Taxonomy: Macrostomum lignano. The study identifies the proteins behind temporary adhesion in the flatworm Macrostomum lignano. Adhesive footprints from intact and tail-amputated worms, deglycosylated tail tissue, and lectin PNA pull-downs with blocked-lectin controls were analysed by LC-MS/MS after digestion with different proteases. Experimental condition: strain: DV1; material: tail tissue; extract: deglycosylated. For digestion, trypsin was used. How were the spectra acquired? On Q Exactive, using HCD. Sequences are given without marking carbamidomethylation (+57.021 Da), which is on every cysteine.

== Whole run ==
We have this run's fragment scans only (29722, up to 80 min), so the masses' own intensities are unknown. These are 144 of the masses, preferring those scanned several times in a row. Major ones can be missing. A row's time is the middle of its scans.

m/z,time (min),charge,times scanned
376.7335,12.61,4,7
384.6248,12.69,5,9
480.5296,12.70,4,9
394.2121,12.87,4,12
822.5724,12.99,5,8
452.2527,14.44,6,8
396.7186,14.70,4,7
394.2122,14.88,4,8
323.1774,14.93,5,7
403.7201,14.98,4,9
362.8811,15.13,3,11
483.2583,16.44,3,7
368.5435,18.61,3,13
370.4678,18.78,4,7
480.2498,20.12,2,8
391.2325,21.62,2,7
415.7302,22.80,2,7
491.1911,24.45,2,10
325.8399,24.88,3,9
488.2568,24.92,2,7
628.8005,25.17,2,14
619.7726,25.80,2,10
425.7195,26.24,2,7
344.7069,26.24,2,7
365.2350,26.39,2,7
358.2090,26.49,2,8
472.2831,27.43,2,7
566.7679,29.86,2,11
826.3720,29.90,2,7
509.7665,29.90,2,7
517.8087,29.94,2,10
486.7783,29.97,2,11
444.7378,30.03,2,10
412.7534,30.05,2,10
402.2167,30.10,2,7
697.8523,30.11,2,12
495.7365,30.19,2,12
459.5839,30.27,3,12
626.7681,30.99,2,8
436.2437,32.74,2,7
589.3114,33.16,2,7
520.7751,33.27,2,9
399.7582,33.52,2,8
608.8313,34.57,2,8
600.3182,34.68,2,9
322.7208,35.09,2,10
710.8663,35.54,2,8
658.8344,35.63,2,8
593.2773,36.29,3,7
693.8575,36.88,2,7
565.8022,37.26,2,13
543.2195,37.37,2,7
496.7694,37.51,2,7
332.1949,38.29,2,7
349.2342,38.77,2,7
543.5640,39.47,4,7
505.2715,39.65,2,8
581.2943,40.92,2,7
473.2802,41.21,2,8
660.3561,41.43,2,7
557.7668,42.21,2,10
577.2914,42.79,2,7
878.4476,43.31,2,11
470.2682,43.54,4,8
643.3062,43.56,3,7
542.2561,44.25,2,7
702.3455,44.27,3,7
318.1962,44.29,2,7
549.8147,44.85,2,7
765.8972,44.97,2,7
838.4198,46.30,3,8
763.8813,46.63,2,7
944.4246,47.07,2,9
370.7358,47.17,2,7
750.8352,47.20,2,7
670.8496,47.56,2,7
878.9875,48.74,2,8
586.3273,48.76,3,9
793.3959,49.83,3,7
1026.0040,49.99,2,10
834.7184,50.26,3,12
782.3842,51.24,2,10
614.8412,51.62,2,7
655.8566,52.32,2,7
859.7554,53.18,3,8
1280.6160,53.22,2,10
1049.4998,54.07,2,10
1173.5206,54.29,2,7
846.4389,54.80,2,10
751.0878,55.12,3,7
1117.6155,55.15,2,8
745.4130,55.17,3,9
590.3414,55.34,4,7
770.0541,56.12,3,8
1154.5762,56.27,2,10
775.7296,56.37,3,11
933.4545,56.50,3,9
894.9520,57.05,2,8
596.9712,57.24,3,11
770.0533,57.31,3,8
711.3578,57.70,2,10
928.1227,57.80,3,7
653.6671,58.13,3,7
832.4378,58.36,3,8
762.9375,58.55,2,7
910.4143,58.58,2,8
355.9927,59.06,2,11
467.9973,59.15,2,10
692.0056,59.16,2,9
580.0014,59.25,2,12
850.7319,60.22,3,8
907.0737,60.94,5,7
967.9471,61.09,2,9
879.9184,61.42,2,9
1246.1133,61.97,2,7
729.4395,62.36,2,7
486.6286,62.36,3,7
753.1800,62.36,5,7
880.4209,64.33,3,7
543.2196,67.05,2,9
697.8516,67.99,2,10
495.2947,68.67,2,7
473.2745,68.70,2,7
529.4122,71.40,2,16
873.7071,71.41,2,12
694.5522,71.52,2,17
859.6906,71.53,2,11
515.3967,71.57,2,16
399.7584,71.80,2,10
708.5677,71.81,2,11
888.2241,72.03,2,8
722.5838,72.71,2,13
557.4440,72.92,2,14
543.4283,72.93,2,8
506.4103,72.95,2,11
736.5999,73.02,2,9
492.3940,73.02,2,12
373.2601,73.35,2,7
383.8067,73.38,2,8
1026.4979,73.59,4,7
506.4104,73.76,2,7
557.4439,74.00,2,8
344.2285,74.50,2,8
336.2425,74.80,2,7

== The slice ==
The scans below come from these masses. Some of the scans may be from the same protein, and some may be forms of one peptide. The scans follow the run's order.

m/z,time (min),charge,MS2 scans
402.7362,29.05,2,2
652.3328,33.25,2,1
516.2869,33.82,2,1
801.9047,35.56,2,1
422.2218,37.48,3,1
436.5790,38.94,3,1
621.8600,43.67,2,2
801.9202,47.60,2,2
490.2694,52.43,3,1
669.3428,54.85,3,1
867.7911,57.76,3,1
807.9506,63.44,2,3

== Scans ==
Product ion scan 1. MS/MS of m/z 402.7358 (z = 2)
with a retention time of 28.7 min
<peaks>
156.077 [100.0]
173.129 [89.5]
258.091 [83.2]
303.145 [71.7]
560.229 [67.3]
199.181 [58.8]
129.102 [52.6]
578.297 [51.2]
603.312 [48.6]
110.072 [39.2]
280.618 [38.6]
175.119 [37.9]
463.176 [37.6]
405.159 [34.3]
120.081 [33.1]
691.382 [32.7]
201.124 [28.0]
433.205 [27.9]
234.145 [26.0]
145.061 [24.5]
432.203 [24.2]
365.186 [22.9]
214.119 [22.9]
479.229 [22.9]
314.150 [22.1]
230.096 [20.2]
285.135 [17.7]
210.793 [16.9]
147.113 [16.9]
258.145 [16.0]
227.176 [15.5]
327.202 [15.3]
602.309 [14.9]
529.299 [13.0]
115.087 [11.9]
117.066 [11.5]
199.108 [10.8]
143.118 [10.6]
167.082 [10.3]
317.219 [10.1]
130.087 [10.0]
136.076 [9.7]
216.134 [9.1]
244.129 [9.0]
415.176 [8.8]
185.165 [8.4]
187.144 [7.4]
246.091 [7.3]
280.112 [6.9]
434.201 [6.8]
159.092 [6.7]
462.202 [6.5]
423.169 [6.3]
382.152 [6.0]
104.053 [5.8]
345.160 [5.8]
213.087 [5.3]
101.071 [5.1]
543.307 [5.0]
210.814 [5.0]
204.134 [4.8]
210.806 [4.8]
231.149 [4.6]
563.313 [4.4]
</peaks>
Ion assignments: 147.113 [y1], 234.145 [y2], 365.186 [y3], 479.229 [y4], 578.297 [y5], 691.382 [y6], 227.176 [b2], 129.102 [y1-H2O], 130.087 [y1-NH3], 216.134 [y2-H2O], 462.202 [y4-NH3], 199.181 [a2], 104.053 [immonium M]
Possible sequences:
- ILVNMSK	99%

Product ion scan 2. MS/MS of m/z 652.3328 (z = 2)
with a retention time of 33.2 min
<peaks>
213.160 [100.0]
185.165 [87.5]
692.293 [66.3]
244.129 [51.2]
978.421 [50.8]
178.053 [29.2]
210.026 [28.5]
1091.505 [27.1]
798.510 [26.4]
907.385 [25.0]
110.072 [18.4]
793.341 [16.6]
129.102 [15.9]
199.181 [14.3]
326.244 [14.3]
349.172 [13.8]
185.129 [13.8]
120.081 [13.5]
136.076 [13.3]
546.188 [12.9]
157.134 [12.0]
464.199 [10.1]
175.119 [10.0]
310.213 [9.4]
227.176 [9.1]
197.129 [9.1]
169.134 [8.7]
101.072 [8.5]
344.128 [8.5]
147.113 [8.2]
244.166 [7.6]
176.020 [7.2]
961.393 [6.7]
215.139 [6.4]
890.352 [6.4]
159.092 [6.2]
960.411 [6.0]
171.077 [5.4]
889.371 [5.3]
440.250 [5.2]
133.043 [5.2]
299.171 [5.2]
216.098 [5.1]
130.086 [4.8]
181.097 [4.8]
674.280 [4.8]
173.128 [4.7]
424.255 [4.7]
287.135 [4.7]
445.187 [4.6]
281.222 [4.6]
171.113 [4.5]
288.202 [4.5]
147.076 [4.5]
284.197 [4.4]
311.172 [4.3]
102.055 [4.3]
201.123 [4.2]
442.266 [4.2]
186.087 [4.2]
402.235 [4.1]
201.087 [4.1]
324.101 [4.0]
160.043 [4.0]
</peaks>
Ion assignments: 147.113 [y1], 349.172 [y3], 464.199 [y4], 692.293 [y6], 793.341 [y7], 907.385 [y8], 978.421 [y9], 1091.505 [y10], 213.160 [b2], 326.244 [b3], 129.102 [y1-H2O], 130.086 [y1-NH3], 244.129 [y2-H2O], 674.280 [y6-H2O], 889.371 [y8-H2O], 890.352 [y8-NH3], 445.187 [y8-H2O 2+], 960.411 [y9-H2O], 961.393 [y9-NH3], 185.165 [a2], 157.134 [int(IA-CO)], 185.129 [int(IA)], 186.087 [int(AN)], 199.181 [int(LI-CO)], 216.098 [int(NT)], 227.176 [int(LI)], 287.135 [int(ANT)], 299.171 [int(IAN)], 344.128 [int(PMD)], 546.188 [int(PMDSD)]
Possible sequences:
- VLIANTPMDSDK	99%

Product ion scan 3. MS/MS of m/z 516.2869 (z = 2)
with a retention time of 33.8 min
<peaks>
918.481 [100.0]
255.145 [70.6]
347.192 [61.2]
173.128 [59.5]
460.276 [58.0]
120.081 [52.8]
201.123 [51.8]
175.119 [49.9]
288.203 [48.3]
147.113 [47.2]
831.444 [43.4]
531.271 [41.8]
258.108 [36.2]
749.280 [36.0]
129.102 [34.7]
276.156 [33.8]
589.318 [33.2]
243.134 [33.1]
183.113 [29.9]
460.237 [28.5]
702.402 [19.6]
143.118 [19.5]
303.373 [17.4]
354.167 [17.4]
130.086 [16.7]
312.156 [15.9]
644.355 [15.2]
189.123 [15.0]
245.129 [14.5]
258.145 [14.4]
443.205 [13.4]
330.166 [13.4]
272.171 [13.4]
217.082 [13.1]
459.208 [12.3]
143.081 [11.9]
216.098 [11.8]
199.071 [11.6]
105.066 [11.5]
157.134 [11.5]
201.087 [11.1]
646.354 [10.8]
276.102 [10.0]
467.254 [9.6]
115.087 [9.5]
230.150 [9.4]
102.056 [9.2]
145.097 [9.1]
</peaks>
Ion assignments: 147.113 [y1], 276.156 [y2], 347.192 [y3], 460.276 [y4], 589.318 [y5], 702.402 [y6], 831.444 [y7], 918.481 [y8], 201.123 [b2], 330.166 [b3], 129.102 [y1-H2O], 130.086 [y1-NH3], 258.145 [y2-H2O], 183.113 [b2-H2O], 312.156 [b3-H2O], 173.128 [a2], 199.071 [int(SE-H2O)], 201.087 [int(AE)], 217.082 [int(SE)], 243.134 [int(EL)], 459.208 [int(SELE)], 102.056 [immonium E]
Possible sequences:
- LSELELAEK	99%

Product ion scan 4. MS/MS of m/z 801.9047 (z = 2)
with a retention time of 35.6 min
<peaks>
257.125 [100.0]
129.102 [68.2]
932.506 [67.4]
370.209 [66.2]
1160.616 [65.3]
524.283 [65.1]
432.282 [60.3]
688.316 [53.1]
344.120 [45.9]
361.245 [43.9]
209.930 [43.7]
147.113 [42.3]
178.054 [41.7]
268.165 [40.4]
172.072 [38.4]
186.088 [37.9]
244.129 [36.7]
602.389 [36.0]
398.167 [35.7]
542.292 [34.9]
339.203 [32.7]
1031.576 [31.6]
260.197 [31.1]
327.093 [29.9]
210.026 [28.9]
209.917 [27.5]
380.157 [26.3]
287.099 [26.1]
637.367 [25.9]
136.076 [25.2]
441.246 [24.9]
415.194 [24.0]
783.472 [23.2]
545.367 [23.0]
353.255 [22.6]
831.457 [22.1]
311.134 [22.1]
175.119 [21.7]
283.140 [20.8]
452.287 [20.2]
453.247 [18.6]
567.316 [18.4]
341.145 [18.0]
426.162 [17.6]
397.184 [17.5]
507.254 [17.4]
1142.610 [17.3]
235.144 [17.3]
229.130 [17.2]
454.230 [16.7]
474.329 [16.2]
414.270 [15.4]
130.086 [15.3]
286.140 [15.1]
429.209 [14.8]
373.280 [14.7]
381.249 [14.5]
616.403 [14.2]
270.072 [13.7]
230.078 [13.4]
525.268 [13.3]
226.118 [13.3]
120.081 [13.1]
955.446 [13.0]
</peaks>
Ion assignments: 147.113 [y1], 260.197 [y2], 373.280 [y3], 474.329 [y4], 545.367 [y5], 602.389 [y6], 831.457 [y8], 932.506 [y9], 1031.576 [y10], 1160.616 [y11], 172.072 [b2], 287.099 [b3], 344.120 [b4], 129.102 [y1-H2O], 130.086 [y1-NH3], 1142.610 [y11-H2O], 270.072 [b3-NH3], 327.093 [b4-NH3], 426.162 [b5-NH3], 230.078 [int(GDG)], 286.140 [int(GVE)]
Possible sequences:
- NGDGVEVTNDGATILK	99%

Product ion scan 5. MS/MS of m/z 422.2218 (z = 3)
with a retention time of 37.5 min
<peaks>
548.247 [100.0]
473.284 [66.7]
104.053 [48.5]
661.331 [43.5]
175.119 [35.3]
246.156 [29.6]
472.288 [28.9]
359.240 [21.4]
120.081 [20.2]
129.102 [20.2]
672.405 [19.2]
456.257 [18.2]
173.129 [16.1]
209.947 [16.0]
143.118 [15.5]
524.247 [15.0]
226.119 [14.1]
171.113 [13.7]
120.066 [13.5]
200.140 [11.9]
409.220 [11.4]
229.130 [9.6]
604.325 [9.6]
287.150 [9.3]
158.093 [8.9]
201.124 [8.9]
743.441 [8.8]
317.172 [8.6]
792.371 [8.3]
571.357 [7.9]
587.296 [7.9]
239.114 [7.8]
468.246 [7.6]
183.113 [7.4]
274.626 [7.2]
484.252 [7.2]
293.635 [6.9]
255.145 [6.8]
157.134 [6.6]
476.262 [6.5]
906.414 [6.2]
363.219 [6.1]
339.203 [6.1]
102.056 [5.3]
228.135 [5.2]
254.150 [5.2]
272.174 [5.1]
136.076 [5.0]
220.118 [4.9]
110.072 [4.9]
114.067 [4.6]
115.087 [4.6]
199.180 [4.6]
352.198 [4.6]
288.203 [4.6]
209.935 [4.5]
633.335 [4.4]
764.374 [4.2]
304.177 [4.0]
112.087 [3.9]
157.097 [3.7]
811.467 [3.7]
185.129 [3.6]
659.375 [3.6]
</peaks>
Ion assignments: 175.119 [y1], 246.156 [y2], 359.240 [y3], 473.284 [y4], 604.325 [y5], 304.177 [b2], 548.247 [b4], 274.626 [b4 2+], 661.331 [b5], 792.371 [b6], 906.414 [b7], 158.093 [y1-NH3], 229.130 [y2-NH3], 456.257 [y4-NH3], 587.296 [y5-NH3], 287.150 [b2-NH3], 633.335 [a5], 764.374 [a6], 157.134 [int(IA-CO)], 185.129 [int(IA)], 200.140 [int(NI-CO)], 228.135 [int(NI)], 102.056 [immonium E], 104.053 [immonium M], 112.087 [immonium R-NH3], 120.081 [immonium F]
Possible sequences:
- FREDLMNIAR	99%

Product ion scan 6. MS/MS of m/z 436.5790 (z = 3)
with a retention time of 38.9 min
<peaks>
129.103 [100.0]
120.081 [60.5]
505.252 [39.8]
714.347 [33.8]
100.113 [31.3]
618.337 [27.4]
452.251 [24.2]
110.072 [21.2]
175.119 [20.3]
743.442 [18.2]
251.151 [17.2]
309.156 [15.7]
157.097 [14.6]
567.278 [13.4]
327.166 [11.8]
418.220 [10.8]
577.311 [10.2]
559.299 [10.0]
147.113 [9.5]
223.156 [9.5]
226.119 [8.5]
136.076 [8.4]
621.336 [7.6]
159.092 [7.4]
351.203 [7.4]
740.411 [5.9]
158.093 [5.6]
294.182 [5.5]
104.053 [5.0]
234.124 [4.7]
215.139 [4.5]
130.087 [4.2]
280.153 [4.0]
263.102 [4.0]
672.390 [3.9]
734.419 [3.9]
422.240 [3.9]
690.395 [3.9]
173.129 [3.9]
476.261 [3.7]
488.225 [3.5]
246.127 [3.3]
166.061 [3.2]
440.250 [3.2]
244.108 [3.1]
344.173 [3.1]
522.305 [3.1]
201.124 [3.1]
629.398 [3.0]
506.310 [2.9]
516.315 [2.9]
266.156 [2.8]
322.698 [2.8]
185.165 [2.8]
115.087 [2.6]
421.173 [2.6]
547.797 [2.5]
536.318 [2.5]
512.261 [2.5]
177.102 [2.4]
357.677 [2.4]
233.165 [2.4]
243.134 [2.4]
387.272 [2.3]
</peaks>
Ion assignments: 175.119 [y1], 418.220 [y3], 505.252 [y4], 618.337 [y5], 251.151 [b2], 476.261 [b4], 577.311 [b5], 690.395 [b6], 158.093 [y1-NH3], 344.173 [y2-NH3], 488.225 [y4-NH3], 559.299 [b5-H2O], 280.153 [b5-H2O 2+], 672.390 [b6-H2O], 223.156 [a2], 309.156 [int(PQT-H2O)], 327.166 [int(PQT)], 440.250 [int(PQTI)], 110.072 [immonium H], 159.092 [immonium W]
Possible sequences:
- LHPQTIISGWR	99%

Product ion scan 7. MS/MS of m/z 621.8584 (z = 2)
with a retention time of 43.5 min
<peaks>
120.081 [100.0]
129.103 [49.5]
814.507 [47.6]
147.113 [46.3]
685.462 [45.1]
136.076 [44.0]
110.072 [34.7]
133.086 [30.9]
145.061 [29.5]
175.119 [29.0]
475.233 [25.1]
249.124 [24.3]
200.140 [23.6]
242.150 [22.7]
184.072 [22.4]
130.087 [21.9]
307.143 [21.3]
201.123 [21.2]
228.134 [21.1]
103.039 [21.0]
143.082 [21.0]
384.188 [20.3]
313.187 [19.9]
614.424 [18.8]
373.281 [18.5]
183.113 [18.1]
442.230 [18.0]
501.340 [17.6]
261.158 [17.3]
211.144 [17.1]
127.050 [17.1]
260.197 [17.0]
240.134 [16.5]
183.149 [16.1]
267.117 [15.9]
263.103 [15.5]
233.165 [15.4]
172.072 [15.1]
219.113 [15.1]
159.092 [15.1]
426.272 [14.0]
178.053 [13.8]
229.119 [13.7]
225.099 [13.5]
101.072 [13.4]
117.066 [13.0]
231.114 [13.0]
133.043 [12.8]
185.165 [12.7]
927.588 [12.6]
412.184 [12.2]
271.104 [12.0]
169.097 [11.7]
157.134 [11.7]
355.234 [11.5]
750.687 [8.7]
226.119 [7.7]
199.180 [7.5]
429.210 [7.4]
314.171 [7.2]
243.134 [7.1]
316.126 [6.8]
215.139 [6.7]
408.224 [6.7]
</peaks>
Ion assignments: 147.113 [y1], 260.197 [y2], 373.281 [y3], 501.340 [y4], 614.424 [y5], 685.462 [y6], 814.507 [y7], 927.588 [y8], 145.061 [b2], 316.126 [b4], 429.210 [b5], 129.103 [y1-H2O], 130.087 [y1-NH3], 127.050 [b2-H2O], 184.072 [b3-H2O], 412.184 [b5-NH3], 117.066 [a2], 313.187 [int(AIQ)], 314.171 [int(LEA)], 355.234 [int(IQL)], 426.272 [int(AIQL)], 442.230 [int(EAIQ)], 101.072 [immonium Q]
Possible sequences:
- GSGNLEAIQLIK	99%

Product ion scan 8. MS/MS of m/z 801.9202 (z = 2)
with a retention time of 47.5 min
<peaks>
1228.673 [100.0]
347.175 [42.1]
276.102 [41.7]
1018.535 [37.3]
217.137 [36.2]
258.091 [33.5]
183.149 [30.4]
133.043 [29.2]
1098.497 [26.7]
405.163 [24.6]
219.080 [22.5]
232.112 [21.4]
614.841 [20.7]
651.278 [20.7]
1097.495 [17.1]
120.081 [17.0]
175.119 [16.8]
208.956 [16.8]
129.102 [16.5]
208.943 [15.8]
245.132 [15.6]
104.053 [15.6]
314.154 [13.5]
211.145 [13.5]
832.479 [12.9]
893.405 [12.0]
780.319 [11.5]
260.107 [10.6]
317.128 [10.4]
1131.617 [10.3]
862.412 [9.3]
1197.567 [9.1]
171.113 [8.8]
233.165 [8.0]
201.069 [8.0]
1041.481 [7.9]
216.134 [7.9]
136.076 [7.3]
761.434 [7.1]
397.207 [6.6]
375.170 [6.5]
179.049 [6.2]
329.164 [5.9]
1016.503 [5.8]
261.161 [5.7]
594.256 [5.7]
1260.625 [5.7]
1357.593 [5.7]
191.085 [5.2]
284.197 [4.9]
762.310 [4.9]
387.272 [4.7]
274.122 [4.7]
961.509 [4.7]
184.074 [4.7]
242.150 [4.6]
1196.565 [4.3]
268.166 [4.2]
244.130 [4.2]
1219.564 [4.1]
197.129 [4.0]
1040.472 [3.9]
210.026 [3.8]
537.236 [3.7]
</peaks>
Ion assignments: 175.119 [y1], 387.272 [y3], 761.434 [y6], 832.479 [y7], 961.509 [y8], 1018.535 [y9], 1131.617 [y10], 1228.673 [y11], 614.841 [y11 2+], 219.080 [b2], 276.102 [b3], 375.170 [b4], 201.069 [b2-H2O], 258.091 [b3-H2O], 191.085 [a2], 347.175 [a4], 244.130 [int(SGV)], 268.166 [int(PLG)], 397.207 [int(PLGE)], 104.053 [immonium M], 133.043 [immonium C(cam)]
Possible sequences:
- MSGVPLGEACTIVLR	99%

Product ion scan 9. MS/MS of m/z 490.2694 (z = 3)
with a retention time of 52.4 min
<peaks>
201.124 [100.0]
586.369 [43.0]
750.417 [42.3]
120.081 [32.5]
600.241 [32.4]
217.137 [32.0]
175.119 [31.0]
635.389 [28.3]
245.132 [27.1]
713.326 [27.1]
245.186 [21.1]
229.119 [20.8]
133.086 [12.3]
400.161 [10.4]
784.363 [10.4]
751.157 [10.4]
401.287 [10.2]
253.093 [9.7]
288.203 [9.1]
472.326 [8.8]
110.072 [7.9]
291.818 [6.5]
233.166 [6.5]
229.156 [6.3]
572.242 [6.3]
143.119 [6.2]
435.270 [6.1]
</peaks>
Ion assignments: 175.119 [y1], 288.203 [y2], 401.287 [y3], 472.326 [y4], 586.369 [y5], 253.093 [b2], 400.161 [b3], 600.241 [b5], 713.326 [b6], 784.363 [b7], 110.072 [immonium H], 120.081 [immonium F]
Possible sequences:
- DHFAELAVNAILR	99%

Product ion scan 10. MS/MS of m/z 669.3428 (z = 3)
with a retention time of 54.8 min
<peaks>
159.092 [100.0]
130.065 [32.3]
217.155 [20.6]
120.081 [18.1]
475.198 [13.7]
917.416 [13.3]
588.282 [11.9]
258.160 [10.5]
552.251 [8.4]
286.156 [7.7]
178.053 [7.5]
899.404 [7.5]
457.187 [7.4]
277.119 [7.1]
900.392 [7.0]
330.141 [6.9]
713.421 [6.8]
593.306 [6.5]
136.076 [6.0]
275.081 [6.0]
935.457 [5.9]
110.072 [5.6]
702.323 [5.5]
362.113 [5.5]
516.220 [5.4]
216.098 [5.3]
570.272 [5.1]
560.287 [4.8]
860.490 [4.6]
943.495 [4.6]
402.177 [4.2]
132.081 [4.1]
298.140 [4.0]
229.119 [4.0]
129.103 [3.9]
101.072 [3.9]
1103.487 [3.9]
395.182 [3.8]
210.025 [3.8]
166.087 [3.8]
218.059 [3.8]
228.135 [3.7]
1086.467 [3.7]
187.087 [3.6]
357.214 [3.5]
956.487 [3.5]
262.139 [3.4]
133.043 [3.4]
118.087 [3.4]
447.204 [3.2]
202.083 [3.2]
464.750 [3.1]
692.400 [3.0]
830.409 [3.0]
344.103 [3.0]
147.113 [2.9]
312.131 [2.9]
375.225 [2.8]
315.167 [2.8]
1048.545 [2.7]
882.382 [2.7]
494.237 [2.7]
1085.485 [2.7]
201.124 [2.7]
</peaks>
Ion assignments: 147.113 [y1], 262.139 [y2], 375.225 [y3], 692.400 [y6], 593.306 [y15 3+], 228.135 [b3], 956.487 [b9], 129.103 [y1-H2O], 357.214 [y3-H2O], 110.072 [immonium H], 120.081 [immonium F], 136.076 [immonium Y]
Possible sequences:
- LGGLLHDSYLDEGFLLDK as its M+1 isotope	65%
- another sequence or form	35%

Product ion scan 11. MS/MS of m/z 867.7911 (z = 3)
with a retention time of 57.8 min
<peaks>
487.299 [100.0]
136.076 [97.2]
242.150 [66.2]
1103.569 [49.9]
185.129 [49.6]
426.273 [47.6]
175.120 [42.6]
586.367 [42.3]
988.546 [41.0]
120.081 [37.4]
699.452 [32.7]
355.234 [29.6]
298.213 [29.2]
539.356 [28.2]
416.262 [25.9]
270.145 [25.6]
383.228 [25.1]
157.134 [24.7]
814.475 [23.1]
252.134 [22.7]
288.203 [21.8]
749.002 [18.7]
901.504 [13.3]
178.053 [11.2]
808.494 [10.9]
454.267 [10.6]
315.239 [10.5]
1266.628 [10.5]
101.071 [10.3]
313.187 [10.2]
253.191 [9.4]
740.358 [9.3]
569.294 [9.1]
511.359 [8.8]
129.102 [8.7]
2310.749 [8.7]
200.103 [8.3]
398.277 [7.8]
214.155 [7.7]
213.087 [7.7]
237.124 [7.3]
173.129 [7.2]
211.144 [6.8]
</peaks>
Ion assignments: 175.120 [y1], 288.203 [y2], 416.262 [y3], 487.299 [y4], 586.367 [y5], 699.452 [y6], 814.475 [y7], 901.504 [y8], 988.546 [y9], 1103.569 [y10], 1266.628 [y11], 185.129 [b2], 298.213 [b3], 426.273 [b4], 539.356 [b5], 808.494 [b8], 157.134 [a2], 398.277 [a4], 511.359 [a5], 200.103 [int(AQ)], 211.144 [int(LP)], 214.155 [int(LQ-CO)], 242.150 [int(LQ)], 252.134 [int(PTA-H2O)], 270.145 [int(PTA)], 313.187 [int(AQI)], 355.234 [int(LLQ)], 383.228 [int(LPTA)], 454.267 [int(PTAIA)], 569.294 [int(PTAIAD)], 101.071 [immonium Q], 136.076 [immonium Y]
Possible sequences:
- ALLQLPTAIADNGGYDSSDLVAQIR	99%

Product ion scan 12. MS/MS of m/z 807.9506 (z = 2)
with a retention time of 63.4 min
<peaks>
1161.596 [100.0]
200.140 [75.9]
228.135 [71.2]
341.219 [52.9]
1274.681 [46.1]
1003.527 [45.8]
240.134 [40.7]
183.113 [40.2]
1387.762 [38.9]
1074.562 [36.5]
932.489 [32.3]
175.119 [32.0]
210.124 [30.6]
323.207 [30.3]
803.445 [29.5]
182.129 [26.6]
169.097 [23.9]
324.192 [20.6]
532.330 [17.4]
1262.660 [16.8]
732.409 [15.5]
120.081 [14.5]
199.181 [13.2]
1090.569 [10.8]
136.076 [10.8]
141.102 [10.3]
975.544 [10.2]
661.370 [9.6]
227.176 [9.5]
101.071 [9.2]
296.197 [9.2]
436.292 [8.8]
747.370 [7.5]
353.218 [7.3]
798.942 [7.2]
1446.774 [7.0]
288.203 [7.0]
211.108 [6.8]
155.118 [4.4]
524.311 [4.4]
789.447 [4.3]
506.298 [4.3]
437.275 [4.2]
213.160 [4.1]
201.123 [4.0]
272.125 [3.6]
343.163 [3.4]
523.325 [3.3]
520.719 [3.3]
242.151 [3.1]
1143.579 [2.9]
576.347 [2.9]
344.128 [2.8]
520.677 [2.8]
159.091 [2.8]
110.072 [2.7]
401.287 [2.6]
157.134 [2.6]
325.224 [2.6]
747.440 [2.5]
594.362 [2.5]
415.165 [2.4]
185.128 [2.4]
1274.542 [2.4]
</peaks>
Ion assignments: 175.119 [y1], 288.203 [y2], 401.287 [y3], 532.330 [y4], 661.370 [y5], 732.409 [y6], 803.445 [y7], 932.489 [y8], 1003.527 [y9], 1074.562 [y10], 1161.596 [y11], 1274.681 [y12], 1387.762 [y13], 228.135 [b2], 341.219 [b3], 1143.579 [y11-H2O], 210.124 [b2-H2O], 211.108 [b2-NH3], 323.207 [b3-H2O], 324.192 [b3-NH3], 436.292 [b4-H2O], 437.275 [b4-NH3], 523.325 [b5-H2O], 524.311 [b5-NH3], 594.362 [b6-H2O], 101.071 [a1], 200.140 [a2], 798.942 [parent-H2O 2+], 183.113 [int(LS-H2O)], 199.181 [int(LL-CO)], 201.123 [int(LS)], 213.160 [int(VL)], 227.176 [int(LL)], 272.125 [int(AAE)], 343.163 [int(AAEA)]
Possible sequences:
- QVLLSAAEAAEMILR	99%

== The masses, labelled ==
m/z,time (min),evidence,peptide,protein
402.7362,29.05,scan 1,ILVNMSK,Uncharacterized protein (A0A267GUD8)
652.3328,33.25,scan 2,VLIANTPMDSDK,Uncharacterized protein (A0A267GUD8)
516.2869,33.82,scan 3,LSELELAEK,Uncharacterized protein (A0A267GUD8)
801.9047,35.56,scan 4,NGDGVEVTNDGATILK,Uncharacterized protein (A0A267GUD8)
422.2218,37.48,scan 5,FREDLMNIAR,Uncharacterized protein (A0A267GUD8)
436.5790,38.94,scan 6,LHPQTIISGWR,Uncharacterized protein (A0A267GUD8)
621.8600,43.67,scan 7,GSGNLEAIQLIK,Uncharacterized protein (A0A267GUD8)
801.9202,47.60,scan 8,MSGVPLGEACTIVLR,Uncharacterized protein (A0A267GUD8)
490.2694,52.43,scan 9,DHFAELAVNAILR,Uncharacterized protein (A0A267GUD8)
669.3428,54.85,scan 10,LGGLLHDSYLDEGFLLDK as its M+1 isotope (uncertain),"Uncharacterized protein (A0A267GUD8), if the peptide is right"
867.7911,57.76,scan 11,ALLQLPTAIADNGGYDSSDLVAQIR,Uncharacterized protein (A0A267GUD8)
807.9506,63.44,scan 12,QVLLSAAEAAEMILR,Uncharacterized protein (A0A267GUD8)

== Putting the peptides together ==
- Scans 1, 2, 3, 4, 5, 6, 7, 8, 9, 11 and 12: 11 peptides of Uncharacterized protein (BOX15_Mlig016053g1, A0A267GUD8). These scans cover residues 55-70, 81-87, 119-129, 153-162, 175-187, 190-201, 235-246, 262-270, 360-374, 440-464 and 500-514 of its 530 residues. Scan 10 may belong here too.